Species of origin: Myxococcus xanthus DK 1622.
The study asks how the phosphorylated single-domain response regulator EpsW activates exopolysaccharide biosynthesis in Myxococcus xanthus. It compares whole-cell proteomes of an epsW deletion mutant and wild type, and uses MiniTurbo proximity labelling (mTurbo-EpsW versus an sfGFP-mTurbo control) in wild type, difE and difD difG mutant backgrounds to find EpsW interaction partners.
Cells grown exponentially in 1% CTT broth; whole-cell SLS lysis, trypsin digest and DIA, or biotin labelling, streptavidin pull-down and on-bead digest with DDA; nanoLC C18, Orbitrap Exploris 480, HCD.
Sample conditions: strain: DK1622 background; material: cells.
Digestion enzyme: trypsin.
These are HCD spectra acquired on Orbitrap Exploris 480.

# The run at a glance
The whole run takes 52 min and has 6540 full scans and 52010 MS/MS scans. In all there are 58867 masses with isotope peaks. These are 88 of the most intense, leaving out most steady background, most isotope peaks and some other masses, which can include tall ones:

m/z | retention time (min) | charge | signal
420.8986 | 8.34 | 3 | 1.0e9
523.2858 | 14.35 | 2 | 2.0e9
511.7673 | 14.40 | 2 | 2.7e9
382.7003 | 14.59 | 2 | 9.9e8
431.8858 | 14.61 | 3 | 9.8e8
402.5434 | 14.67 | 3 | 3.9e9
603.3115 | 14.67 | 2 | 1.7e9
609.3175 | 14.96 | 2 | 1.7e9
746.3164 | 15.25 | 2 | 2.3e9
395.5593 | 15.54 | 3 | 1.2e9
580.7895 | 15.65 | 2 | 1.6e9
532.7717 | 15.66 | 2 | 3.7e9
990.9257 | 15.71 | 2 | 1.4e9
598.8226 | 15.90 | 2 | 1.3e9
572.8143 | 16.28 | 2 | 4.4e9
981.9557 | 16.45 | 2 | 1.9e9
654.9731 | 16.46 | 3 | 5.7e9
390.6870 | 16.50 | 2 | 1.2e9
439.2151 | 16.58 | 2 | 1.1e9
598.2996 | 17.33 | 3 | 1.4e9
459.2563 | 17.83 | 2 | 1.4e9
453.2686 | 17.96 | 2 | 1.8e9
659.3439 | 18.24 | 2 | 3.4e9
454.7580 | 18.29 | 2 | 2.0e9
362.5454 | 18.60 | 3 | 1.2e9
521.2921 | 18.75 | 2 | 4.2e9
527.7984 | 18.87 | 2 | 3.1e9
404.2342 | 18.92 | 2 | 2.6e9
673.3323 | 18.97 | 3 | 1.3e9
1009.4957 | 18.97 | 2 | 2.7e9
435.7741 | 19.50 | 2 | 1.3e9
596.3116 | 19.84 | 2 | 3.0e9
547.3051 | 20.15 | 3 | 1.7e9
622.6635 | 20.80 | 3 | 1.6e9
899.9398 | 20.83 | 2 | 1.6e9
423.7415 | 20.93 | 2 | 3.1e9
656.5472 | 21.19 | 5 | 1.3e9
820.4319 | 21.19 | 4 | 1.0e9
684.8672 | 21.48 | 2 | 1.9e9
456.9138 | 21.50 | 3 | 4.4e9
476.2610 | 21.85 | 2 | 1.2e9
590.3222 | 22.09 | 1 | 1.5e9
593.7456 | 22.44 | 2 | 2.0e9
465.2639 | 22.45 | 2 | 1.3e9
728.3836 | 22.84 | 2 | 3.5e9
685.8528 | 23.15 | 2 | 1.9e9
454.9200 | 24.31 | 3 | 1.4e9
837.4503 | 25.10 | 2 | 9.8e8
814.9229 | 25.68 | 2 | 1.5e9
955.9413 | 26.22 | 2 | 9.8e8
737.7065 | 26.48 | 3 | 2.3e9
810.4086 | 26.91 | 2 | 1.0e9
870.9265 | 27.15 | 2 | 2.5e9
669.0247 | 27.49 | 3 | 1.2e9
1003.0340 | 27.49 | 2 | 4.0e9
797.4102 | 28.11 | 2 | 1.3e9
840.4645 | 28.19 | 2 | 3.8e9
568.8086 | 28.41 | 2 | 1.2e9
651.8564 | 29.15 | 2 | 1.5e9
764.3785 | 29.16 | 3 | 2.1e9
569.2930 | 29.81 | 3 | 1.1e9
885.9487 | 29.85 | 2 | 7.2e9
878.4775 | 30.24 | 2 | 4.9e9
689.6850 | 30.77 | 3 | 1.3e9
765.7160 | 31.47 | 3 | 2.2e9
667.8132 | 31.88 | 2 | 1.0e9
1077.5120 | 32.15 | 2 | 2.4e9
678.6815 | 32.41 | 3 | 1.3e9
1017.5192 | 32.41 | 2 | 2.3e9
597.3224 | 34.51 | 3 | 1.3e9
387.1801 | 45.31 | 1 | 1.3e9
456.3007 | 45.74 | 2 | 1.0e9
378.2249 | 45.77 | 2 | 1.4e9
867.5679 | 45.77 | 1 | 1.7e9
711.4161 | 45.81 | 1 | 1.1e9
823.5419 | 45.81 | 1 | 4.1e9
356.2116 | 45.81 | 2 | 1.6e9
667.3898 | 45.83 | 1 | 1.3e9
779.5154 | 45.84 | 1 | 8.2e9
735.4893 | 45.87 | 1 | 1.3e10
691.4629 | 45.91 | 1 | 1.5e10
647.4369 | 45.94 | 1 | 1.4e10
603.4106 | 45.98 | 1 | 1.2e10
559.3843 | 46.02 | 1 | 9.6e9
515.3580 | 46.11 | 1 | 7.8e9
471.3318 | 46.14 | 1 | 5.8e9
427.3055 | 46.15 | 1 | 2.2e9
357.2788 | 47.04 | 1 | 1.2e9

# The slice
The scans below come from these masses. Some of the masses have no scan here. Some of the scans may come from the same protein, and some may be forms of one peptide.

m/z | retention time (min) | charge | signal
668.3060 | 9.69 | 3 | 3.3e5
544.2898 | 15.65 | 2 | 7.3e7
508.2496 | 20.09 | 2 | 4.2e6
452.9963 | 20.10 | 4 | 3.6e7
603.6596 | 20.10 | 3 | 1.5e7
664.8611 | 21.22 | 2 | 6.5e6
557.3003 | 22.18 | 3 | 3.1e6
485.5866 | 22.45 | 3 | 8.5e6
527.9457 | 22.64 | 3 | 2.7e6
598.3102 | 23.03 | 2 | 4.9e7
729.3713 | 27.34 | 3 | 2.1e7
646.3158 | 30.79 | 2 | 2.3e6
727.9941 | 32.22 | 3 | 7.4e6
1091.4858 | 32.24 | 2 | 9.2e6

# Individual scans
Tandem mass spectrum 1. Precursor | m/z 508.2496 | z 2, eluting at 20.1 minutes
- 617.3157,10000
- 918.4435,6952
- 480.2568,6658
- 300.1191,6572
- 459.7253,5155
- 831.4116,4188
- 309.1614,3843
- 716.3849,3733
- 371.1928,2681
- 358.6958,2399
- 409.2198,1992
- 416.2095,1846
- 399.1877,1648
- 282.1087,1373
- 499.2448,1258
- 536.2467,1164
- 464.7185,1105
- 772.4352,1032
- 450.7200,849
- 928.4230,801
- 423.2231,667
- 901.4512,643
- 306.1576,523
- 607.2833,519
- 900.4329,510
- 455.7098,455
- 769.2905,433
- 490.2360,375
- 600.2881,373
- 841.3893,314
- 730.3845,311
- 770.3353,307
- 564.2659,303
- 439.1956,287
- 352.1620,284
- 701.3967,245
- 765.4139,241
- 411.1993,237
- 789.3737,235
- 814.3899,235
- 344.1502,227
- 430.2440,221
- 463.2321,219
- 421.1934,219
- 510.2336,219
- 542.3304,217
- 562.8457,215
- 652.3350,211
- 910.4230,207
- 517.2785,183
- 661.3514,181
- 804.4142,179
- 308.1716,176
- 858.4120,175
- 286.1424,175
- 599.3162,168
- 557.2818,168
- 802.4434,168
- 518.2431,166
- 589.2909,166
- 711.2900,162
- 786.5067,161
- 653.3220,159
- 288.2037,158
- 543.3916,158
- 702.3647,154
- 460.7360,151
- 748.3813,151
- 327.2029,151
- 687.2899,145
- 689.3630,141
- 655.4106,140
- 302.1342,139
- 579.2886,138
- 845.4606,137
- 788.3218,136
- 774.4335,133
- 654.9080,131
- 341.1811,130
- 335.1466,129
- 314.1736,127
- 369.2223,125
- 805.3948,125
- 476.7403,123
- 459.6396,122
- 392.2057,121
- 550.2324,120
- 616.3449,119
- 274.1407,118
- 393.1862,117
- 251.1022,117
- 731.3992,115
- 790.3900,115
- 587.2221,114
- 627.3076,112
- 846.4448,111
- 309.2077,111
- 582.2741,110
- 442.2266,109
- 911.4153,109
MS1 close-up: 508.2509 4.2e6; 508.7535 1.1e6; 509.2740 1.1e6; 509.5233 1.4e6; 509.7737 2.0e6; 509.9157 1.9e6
Identified fragments:
| m/z | ion |
|---|---|
| 282.1087 | b3-H2O |
| 300.1191 | b3 |
| 302.1342 | int SDV |
| 308.1716 | int VHA |
| 309.1614 | y5 2+ |
| 352.1620 | int DVH |
| 358.6958 | y6 2+ |
| 371.1928 | a4 |
| 399.1877 | b4 |
| 409.2198 | y3 |
| 416.2095 | y7 2+ |
| 421.1934 | b8 2+ |
| 439.1956 | int SDVH |
| 450.7200 | y8-H2O 2+ |
| 459.7253 | y8 2+ |
| 463.2321 | y4-NH3 |
| 480.2568 | y4 |
| 499.2448 | parent-H2O 2+ |
| 536.2467 | b5 |
| 579.2886 | a6 |
| 600.2881 | y5-NH3 |
| 607.2833 | b6 |
| 617.3157 | y5 |
| 716.3849 | y6 |
| 814.3899 | y7-NH3 |
| 831.4116 | y7 |
| 841.3893 | b8 |
| 900.4329 | y8-H2O |
| 918.4435 | y8 |
Possible identities:
- PSDVHAYAR, probability 99%

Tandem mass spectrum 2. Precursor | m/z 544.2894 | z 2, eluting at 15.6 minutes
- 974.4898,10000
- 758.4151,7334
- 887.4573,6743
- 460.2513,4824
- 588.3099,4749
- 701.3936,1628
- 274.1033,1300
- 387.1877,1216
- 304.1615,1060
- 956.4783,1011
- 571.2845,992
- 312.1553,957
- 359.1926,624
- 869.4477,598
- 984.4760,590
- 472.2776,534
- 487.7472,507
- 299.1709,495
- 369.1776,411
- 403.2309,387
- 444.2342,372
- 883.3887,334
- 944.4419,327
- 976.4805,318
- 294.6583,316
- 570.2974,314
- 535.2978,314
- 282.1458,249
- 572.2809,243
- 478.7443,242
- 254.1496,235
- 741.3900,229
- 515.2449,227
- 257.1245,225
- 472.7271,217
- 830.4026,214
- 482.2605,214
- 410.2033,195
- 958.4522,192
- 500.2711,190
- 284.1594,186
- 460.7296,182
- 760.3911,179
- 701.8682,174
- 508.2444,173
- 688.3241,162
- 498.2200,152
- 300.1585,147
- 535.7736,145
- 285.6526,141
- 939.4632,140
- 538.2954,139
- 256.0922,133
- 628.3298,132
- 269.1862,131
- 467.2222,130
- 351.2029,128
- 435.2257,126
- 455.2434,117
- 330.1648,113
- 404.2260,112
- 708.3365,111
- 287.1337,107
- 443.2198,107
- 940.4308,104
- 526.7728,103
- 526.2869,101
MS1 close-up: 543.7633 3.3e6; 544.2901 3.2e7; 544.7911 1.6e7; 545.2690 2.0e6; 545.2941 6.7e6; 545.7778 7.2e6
Identified fragments:
| m/z | ion |
|---|---|
| 256.0922 | int SEG-H2O |
| 274.1033 | int SEG |
| 285.6526 | y5-H2O 2+ |
| 287.1337 | y2-NH3 |
| 294.6583 | y5 2+ |
| 299.1709 | int GLQ |
| 304.1615 | y2 |
| 312.1553 | b3-H2O |
| 330.1648 | b3 |
| 351.2029 | y6 2+ |
| 359.1926 | a4 |
| 369.1776 | b4-H2O |
| 387.1877 | b4 |
| 403.2309 | y3 |
| 435.2257 | y8-H2O 2+ |
| 443.2198 | y4-NH3 |
| 444.2342 | y8 2+ |
| 460.2513 | y4 |
| 472.2776 | a5 |
| 478.7443 | y9-H2O 2+ |
| 482.2605 | b5-H2O |
| 487.7472 | y9 2+ |
| 500.2711 | b5 |
| 535.7736 | parent-NH3 2+ |
| 570.2974 | y5-H2O |
| 571.2845 | y5-NH3 |
| 588.3099 | y5 |
| 628.3298 | b6 |
| 701.3936 | y6 |
| 741.3900 | y7-NH3 |
| 758.4151 | y7 |
| 869.4477 | y8-H2O |
| 887.4573 | y8 |
| 956.4783 | y9-H2O |
| 974.4898 | y9 |
Possible identities:
- ISEGLQGVER, probability 99%

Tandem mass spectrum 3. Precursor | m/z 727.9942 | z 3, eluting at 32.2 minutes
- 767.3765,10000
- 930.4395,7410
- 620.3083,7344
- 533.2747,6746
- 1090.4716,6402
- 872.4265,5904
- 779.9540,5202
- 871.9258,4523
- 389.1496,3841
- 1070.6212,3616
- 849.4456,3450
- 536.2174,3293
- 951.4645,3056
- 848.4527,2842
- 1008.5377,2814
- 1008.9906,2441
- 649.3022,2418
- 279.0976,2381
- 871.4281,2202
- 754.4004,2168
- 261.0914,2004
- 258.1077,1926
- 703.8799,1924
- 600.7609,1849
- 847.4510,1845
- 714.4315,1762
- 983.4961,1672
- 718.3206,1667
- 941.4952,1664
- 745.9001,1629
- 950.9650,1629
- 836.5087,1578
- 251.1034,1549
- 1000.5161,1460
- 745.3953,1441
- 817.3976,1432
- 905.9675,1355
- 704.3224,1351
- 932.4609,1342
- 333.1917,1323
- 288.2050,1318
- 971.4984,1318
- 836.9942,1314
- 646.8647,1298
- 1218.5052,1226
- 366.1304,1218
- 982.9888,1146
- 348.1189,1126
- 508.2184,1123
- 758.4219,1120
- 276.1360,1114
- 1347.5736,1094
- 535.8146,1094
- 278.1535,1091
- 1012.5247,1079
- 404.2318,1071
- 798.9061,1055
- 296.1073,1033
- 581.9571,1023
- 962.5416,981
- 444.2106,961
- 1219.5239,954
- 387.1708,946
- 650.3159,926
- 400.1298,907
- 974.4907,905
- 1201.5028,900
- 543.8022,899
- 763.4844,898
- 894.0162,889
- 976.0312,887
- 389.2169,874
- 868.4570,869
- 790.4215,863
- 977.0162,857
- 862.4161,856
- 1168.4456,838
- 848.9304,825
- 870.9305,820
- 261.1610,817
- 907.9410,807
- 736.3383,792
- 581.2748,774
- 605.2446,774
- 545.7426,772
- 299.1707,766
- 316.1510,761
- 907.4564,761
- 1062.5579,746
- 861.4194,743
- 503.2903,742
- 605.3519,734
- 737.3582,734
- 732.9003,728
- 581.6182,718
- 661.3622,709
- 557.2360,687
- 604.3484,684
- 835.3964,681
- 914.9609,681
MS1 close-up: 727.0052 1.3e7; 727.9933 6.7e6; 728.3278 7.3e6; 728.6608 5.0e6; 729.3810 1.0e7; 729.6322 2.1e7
Identified fragments:
| m/z | ion |
|---|---|
| 261.0914 | b2 |
| 278.1535 | y2 |
| 316.1510 | int SVE |
| 387.1708 | int PSAM |
| 389.1496 | b3 |
| 389.2169 | int QFI |
| 444.2106 | int SVEQ |
| 533.2747 | y5 |
| 536.2174 | b4 |
| 545.7426 | y9 2+ |
| 600.7609 | y10-H2O 2+ |
| 620.3083 | y6 |
| 649.3022 | b5 |
| 718.3206 | b6-H2O |
| 736.3383 | b6 |
| 767.3765 | y7 |
| 817.3976 | b7-H2O |
| 835.3964 | b7 |
| 930.4395 | y8 |
| 1090.4716 | y9 |
| 1201.5028 | y10-NH3 |
| 1347.5736 | y11 |
Possible identities:
- MEQFISVEQC(+57.02)YFSPSAMK, probability 95%

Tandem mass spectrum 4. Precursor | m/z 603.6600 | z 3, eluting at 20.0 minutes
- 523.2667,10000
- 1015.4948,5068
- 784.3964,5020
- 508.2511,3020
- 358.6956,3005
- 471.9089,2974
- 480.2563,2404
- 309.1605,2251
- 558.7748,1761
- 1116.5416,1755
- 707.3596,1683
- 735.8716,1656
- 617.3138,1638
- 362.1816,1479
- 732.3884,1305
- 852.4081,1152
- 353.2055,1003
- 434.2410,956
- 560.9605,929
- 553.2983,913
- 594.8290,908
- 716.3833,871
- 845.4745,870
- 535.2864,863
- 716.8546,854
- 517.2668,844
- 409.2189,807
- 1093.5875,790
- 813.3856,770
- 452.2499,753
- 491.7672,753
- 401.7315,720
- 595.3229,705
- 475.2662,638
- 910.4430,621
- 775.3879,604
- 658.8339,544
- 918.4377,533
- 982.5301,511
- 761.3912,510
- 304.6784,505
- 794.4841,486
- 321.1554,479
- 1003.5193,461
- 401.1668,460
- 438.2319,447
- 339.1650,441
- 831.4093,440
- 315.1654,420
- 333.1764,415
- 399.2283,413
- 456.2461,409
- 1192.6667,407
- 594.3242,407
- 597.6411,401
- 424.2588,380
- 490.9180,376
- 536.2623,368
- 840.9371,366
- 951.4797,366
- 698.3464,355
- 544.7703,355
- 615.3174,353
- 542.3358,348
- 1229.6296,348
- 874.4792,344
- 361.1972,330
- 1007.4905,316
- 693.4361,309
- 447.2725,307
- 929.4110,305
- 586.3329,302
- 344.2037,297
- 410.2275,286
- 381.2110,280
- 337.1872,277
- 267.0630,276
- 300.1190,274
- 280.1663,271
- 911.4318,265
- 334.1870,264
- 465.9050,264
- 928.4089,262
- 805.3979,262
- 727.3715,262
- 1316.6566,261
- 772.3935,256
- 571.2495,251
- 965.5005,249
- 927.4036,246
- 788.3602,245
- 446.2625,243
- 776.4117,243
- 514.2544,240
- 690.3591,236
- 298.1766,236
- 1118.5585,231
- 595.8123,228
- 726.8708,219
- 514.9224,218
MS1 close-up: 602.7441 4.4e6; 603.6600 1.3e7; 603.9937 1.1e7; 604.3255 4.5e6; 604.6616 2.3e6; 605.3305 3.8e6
Relative to scan 1, the neutral mass is about 793.47 Da heavier. Shared peaks include that scan's y3, y4, y5, y5 2+, y6, y6 2+, y7 and y8. Shifted by that mass: that scan's b3 to 1093.5875 (b11 here), b4 to 1192.6667 (b12 here).
Identified fragments:
| m/z | ion |
|---|---|
| 280.1663 | int PSL-H2O |
| 298.1766 | int PSL |
| 300.1190 | int PSD |
| 309.1605 | y5 2+ |
| 339.1650 | int PGPS |
| 358.6956 | y6 2+ |
| 401.1668 | int TPSD |
| 409.2189 | y3 |
| 452.2499 | int PGPSL |
| 480.2563 | y4 |
| 490.9180 | y14 3+ |
| 508.2511 | y9 2+ |
| 523.2667 | y15 3+ |
| 553.2983 | int PGPSLT |
| 558.7748 | y10 2+ |
| 560.9605 | y16 3+ |
| 615.3174 | y11 2+ |
| 617.3138 | y5 |
| 658.8339 | y12 2+ |
| 707.3596 | y13 2+ |
| 716.3833 | y6 |
| 726.8708 | y14-H2O 2+ |
| 727.3715 | y14-H2O 2+ iso1 |
| 735.8716 | y14 2+ |
| 775.3879 | y15-H2O 2+ |
| 784.3964 | y15 2+ |
| 794.4841 | b8 |
| 831.4093 | y7 |
| 840.9371 | y16 2+ |
| 918.4377 | y8 |
| 1015.4948 | y9 |
| 1093.5875 | b11 |
| 1116.5416 | y10 |
| 1192.6667 | b12 |
| 1229.6296 | y11 |
| 1316.6566 | y12 |
Possible identities:
- KLPGPSLTPSDVHAYAR, probability 99%

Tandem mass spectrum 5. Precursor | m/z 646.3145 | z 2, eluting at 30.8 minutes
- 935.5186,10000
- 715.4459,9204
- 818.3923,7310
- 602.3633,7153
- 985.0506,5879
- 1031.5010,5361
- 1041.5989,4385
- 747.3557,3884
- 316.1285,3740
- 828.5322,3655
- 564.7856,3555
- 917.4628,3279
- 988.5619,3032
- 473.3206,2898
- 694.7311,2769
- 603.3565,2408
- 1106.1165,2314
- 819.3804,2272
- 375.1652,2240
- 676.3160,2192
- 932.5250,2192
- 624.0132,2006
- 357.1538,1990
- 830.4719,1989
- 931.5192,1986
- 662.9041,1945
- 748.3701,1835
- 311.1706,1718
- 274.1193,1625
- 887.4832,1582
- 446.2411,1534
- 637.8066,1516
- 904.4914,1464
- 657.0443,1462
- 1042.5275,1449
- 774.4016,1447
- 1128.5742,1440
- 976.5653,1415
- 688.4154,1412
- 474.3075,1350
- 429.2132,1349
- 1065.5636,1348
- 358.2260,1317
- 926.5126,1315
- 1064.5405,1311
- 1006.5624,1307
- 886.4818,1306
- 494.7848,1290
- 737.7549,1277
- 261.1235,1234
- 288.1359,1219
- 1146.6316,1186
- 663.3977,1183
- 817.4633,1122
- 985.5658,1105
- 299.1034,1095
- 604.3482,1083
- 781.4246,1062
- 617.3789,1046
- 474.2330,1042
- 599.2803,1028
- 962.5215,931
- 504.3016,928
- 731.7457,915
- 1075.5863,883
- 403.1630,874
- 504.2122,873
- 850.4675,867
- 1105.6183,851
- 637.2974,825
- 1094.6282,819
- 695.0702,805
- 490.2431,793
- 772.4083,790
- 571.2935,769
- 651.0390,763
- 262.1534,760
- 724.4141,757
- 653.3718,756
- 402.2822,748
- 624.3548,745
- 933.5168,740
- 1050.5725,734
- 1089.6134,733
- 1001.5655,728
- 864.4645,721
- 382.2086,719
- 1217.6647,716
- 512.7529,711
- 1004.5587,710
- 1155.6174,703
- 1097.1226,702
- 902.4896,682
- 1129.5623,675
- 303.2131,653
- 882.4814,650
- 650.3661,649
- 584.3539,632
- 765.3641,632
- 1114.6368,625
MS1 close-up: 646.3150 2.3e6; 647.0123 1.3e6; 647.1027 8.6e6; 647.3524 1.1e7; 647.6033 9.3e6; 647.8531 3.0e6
Identified fragments:
| m/z | ion |
|---|---|
| 261.1235 | b2 |
| 311.1706 | int PNV |
| 357.1538 | b3-H2O |
| 375.1652 | b3 |
| 382.2086 | int PNVA |
| 446.2411 | a4 |
| 474.2330 | b4 |
| 490.2431 | y3 |
| 564.7856 | y9 2+ |
| 599.2803 | b6-NH3 |
| 637.2974 | parent-H2O 2+ |
| 637.8066 | parent-NH3 2+ |
| 676.3160 | y4 |
| 747.3557 | y5 |
| 818.3923 | y6 |
| 917.4628 | y7 |
| 1031.5010 | y8 |
Possible identities:
- YPNVAAWWER, probability 99%
Likely co-fragmented peptide: TSWELVGIRPTQAGTC(+57.02)IIEAVKR (4+), giving y2 303.2131, y3 402.2822, y4 473.3206, y5 602.3633, y6 715.4459, y7 828.5322, y8 988.5619, y9 1089.6134, y10 1146.6316, y11 1217.6647

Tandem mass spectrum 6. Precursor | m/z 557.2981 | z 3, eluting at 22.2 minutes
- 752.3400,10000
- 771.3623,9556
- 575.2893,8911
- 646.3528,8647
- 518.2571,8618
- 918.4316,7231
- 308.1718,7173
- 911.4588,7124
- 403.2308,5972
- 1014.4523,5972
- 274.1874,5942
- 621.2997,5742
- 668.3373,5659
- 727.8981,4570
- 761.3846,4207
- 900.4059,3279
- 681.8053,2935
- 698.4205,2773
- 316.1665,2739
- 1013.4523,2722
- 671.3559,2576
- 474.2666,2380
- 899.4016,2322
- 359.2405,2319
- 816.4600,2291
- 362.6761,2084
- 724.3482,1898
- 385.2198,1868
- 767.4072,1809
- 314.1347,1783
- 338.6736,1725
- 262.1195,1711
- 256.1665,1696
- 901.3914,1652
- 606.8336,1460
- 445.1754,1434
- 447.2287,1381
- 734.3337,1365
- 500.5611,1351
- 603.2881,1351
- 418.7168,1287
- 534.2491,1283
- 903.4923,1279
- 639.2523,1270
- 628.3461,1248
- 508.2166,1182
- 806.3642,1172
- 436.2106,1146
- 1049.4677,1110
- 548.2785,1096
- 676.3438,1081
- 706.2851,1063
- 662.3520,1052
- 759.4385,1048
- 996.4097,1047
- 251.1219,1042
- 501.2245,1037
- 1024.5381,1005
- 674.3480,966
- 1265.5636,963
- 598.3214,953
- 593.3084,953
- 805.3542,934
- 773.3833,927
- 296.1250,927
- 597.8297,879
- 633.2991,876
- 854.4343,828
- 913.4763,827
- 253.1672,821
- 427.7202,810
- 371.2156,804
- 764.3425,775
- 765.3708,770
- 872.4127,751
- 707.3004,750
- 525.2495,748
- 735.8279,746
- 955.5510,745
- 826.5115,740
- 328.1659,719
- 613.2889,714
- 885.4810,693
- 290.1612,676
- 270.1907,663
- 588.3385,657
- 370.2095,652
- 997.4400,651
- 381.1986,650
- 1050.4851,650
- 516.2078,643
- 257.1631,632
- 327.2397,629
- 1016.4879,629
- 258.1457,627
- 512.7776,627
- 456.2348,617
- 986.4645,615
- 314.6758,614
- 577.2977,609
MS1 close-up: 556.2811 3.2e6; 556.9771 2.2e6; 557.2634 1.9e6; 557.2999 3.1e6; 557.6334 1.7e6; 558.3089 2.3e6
Identified fragments:
| m/z | ion |
|---|---|
| 253.1672 | b2-NH3 |
| 258.1457 | int SGL |
| 270.1907 | b2 |
| 314.6758 | y6-H2O 2+ |
| 359.2405 | y3 |
| 371.2156 | y7-H2O 2+ |
| 418.7168 | b8-H2O 2+ |
| 427.7202 | b8 2+ |
| 447.2287 | b9-H2O 2+ |
| 456.2348 | b9 2+ |
| 474.2666 | y4 |
| 512.7776 | b10 2+ |
| 628.3461 | y6-H2O |
| 646.3528 | y6 |
| 668.3373 | b6 |
| 759.4385 | y7 |
| 767.4072 | b7 |
| 816.4600 | y8 |
| 854.4343 | b8 |
| 885.4810 | y9-H2O |
| 903.4923 | y9 |
| 911.4588 | b9 |
| 1024.5381 | b10 |
Possible identities:
- LRPEGDVSGLATDIAR, probability 99%

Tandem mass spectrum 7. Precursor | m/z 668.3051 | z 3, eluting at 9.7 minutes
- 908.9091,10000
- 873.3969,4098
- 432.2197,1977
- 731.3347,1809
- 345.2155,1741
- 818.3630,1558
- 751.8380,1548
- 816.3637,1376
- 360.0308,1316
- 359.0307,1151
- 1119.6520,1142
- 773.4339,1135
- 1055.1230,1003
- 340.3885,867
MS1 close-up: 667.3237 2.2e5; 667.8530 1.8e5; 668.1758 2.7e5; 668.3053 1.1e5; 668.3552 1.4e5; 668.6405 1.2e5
Identified fragments:
| m/z | ion |
|---|---|
| 432.2197 | y4 |
| 731.3347 | y7 |
| 751.8380 | y14 2+ |
| 816.3637 | y15 2+ |
| 818.3630 | y8 |
| 873.3969 | y16 2+ |
| 908.9091 | y17 2+ |
Possible identities:
- SVANEEARAEQSPSDGEAR, probability 90%

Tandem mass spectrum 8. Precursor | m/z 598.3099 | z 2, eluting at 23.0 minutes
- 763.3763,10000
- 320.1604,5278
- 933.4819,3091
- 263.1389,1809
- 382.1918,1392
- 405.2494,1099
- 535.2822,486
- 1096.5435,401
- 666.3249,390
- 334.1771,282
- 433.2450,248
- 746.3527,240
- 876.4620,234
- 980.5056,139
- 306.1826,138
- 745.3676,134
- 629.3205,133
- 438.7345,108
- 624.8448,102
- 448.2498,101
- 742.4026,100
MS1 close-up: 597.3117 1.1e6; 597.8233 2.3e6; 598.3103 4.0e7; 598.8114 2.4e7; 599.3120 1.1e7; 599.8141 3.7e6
Identified fragments:
| m/z | ion |
|---|---|
| 263.1389 | b2 |
| 320.1604 | b3 |
| 334.1771 | int YGL |
| 382.1918 | y7 2+ |
| 405.2494 | a4 |
| 433.2450 | b4 |
| 438.7345 | y8 2+ |
| 448.2498 | y4 |
| 535.2822 | y5 |
| 666.3249 | y6 |
| 745.3676 | y7-H2O |
| 746.3527 | y7-NH3 |
| 763.3763 | y7 |
| 876.4620 | y8 |
| 933.4819 | y9 |
| 1096.5435 | y10 |
Possible identities:
- VYGLPMSTATR, probability 99%

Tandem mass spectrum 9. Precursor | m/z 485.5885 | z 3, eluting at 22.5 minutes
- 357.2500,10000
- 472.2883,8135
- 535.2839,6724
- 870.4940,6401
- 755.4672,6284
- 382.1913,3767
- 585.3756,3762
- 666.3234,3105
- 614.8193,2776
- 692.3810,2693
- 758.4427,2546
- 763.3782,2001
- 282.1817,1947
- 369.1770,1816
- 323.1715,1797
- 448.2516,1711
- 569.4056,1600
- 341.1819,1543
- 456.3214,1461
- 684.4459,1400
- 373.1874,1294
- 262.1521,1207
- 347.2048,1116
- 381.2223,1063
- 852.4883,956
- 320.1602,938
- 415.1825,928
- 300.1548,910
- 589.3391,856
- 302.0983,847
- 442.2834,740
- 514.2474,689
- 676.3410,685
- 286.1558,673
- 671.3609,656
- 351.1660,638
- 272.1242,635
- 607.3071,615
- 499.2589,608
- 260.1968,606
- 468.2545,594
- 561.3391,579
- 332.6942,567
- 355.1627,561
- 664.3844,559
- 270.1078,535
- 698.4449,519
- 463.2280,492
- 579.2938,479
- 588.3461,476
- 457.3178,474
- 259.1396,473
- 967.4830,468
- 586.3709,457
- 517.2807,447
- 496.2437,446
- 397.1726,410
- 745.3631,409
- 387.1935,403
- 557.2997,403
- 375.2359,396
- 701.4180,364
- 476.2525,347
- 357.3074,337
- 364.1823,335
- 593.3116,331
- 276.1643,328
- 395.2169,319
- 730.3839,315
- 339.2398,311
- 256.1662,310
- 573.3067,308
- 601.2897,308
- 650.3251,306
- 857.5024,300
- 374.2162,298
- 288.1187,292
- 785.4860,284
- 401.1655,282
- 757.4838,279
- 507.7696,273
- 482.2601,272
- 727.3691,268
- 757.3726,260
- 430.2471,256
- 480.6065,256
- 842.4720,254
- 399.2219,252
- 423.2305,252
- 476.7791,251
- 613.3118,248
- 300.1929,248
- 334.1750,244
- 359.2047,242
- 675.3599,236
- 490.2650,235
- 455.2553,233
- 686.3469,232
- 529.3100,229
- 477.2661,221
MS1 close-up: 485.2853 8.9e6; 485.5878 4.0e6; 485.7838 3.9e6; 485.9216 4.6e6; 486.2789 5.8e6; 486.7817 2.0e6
Compared with scan 8, the neutral mass is about 259.14 Da heavier. Shared peaks include that scan's y4, y5, y6, y7 and y7 2+. Moved by the same mass: scan 8's b3 to 579.2938 (b5 here), b4 to 692.3810 (b6 here).
Identified fragments:
| m/z | ion |
|---|---|
| 259.1396 | y2-NH3 |
| 276.1643 | y2 |
| 320.1602 | int VYG |
| 334.1750 | int YGL |
| 347.2048 | y3 |
| 359.2047 | b3 |
| 373.1874 | y7-H2O 2+ |
| 382.1913 | y7 2+ |
| 395.2169 | b7 2+ |
| 430.2471 | y4-H2O |
| 448.2516 | y4 |
| 517.2807 | y5-H2O |
| 535.2839 | y5 |
| 579.2938 | b5 |
| 664.3844 | a6 |
| 666.3234 | y6 |
| 675.3599 | b6-NH3 |
| 692.3810 | b6 |
| 745.3631 | y7-H2O |
| 763.3782 | y7 |
Possible identities:
- MKVYGLPMSTATR, probability 99%
Likely co-fragmented peptide: VDGELVPLK (2+), giving y2 260.1968, b3 272.1242, y3 357.2500, b4 401.1655, y4 456.3214, b5 514.2474, y5 569.4056, y6 698.4449, y7 755.4672, y8 870.4940

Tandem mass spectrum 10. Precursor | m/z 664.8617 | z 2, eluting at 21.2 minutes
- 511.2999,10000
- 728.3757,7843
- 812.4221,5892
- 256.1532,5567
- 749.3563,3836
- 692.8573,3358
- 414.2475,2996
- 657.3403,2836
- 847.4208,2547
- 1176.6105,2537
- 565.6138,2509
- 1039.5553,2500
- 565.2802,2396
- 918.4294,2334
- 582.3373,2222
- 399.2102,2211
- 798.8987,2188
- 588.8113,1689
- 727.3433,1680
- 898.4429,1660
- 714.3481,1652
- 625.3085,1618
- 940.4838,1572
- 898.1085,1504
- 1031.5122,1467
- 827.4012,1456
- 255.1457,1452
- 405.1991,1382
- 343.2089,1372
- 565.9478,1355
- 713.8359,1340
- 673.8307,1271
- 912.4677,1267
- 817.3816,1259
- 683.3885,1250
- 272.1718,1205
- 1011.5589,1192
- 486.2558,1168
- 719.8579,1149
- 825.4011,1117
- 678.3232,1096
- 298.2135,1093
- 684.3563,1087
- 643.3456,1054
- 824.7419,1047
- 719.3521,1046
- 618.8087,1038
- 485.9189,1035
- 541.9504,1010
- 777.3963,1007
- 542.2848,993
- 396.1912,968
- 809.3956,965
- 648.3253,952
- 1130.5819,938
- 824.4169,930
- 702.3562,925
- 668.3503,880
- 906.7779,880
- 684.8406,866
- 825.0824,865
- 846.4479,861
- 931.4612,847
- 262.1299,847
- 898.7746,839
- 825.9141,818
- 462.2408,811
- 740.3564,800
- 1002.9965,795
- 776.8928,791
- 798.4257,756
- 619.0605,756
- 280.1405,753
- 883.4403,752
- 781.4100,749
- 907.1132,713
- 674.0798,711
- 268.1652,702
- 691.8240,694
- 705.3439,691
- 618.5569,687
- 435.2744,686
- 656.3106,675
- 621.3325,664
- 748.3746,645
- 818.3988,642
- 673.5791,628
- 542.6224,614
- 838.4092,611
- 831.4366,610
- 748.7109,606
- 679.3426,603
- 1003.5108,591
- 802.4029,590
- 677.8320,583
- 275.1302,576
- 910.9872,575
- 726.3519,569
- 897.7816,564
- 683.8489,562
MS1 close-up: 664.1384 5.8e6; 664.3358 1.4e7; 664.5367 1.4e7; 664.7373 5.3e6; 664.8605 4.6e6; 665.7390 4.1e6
Identified fragments:
| m/z | ion |
|---|---|
| 298.2135 | b3 |
| 702.3562 | y7 |
| 781.4100 | b8-H2O |
| 817.3816 | y8 |
| 918.4294 | y9 |
| 1031.5122 | y10 |
| 1130.5819 | y11 |
Possible identities:
- VVVLTDGDANIGR, probability 90%

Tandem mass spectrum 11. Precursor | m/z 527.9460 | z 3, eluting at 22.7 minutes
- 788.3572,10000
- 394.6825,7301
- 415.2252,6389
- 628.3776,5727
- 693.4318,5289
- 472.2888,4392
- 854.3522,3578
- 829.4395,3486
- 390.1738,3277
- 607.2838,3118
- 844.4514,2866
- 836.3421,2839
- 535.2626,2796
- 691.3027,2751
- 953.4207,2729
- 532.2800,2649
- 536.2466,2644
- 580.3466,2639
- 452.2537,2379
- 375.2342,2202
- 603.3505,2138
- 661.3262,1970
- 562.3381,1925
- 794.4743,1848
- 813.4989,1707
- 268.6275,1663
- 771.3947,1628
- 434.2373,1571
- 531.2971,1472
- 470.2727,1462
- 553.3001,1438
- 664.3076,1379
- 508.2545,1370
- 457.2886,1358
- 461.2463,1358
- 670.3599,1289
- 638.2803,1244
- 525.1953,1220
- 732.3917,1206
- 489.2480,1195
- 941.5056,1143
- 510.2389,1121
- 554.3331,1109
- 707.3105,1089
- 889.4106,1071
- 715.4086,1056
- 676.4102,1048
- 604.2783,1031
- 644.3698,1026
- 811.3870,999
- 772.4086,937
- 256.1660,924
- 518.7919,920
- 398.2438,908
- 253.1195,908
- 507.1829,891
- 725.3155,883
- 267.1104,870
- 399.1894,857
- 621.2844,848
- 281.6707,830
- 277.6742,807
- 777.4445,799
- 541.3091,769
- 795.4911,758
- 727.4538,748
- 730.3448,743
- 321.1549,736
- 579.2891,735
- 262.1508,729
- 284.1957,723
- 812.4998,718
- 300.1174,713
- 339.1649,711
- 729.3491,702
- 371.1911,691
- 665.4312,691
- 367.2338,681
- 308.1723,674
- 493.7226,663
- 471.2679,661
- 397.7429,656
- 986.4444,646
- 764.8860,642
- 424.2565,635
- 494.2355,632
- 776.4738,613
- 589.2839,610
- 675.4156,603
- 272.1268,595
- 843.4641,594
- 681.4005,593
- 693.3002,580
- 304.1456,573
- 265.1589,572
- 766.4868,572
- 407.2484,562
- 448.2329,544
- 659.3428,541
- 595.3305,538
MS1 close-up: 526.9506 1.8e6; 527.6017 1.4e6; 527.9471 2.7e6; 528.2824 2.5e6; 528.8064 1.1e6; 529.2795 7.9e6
Against scan 4, this peptide measures about 227.14 Da lighter. Recurring here: scan 4's b8. Moved by the same mass: that scan's y4 to 253.1195 (y2 here), y5 to 390.1738 (y3 here), y6 to 489.2480 (y4 here), y7 to 604.2783 (y5 here), y8 to 691.3027 (y6 here).
Identified fragments:
| m/z | ion |
|---|---|
| 253.1195 | y2 |
| 281.6707 | b6-H2O 2+ |
| 300.1174 | int PSD |
| 308.1723 | int VHA |
| 339.1649 | int PGPS |
| 390.1738 | y3 |
| 394.6825 | y7 2+ |
| 397.7429 | b8 2+ |
| 399.1894 | int PSDV |
| 452.2537 | int PGPSL |
| 489.2480 | y4 |
| 536.2466 | int PSDVH |
| 553.3001 | int PGPSLT |
| 562.3381 | b6-H2O |
| 580.3466 | b6 |
| 604.2783 | y5 |
| 607.2838 | int PSDVHA |
| 665.4312 | a7 |
| 675.4156 | b7-H2O |
| 676.4102 | b7-NH3 |
| 691.3027 | y6 |
| 693.4318 | b7 |
| 766.4868 | a8 |
| 776.4738 | b8-H2O |
| 777.4445 | b8-NH3 |
| 788.3572 | y7 |
| 794.4743 | b8 |
| 889.4106 | y8 |
Possible identities:
- KLPGPSLTPSDVHAY, probability 99%

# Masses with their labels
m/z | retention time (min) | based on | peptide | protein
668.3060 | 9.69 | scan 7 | SVANEEARAEQSPSDGEAR | padC
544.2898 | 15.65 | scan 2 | ISEGLQGVER | glutathione transferase (Q1DCD9)
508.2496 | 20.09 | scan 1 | PSDVHAYAR | glutathione transferase (Q1DCD9)
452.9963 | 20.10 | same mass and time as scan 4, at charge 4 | KLPGPSLTPSDVHAYAR | glutathione transferase (Q1DCD9)
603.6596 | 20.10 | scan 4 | KLPGPSLTPSDVHAYAR | glutathione transferase (Q1DCD9)
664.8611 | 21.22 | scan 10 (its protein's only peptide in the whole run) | VVVLTDGDANIGR | von Willebrand factor type A domain protein (Q1D6F9) (rests on one peptide)
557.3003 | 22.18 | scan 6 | LRPEGDVSGLATDIAR | padC
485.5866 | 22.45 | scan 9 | MKVYGLPMSTATR | glutathione transferase (Q1DCD9)
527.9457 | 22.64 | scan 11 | KLPGPSLTPSDVHAY | glutathione transferase (Q1DCD9)
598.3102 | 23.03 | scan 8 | VYGLPMSTATR | glutathione transferase (Q1DCD9)
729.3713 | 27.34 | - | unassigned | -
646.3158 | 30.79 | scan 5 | YPNVAAWWER | glutathione transferase (Q1DCD9)
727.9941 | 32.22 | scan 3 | MEQFISVEQC(+57.02)YFSPSAMK | glutathione transferase (Q1DCD9)
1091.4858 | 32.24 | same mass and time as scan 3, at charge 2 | MEQFISVEQC(+57.02)YFSPSAMK | glutathione transferase (Q1DCD9)

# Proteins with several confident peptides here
- Scans 1, 2, 3, 4, 5, 8, 9 and 11: 8 peptides of glutathione transferase (MXAN_1427, Q1DCD9). These scans cover residues 1-13, 76-110, 131-140 and 186-195 of its 208 residues.
- Scans 6 and 7: 2 peptides of ParBC domain-containing protein (padC, Q1D3H3). These scans cover residues 228-246 and 310-325 of its 489 residues.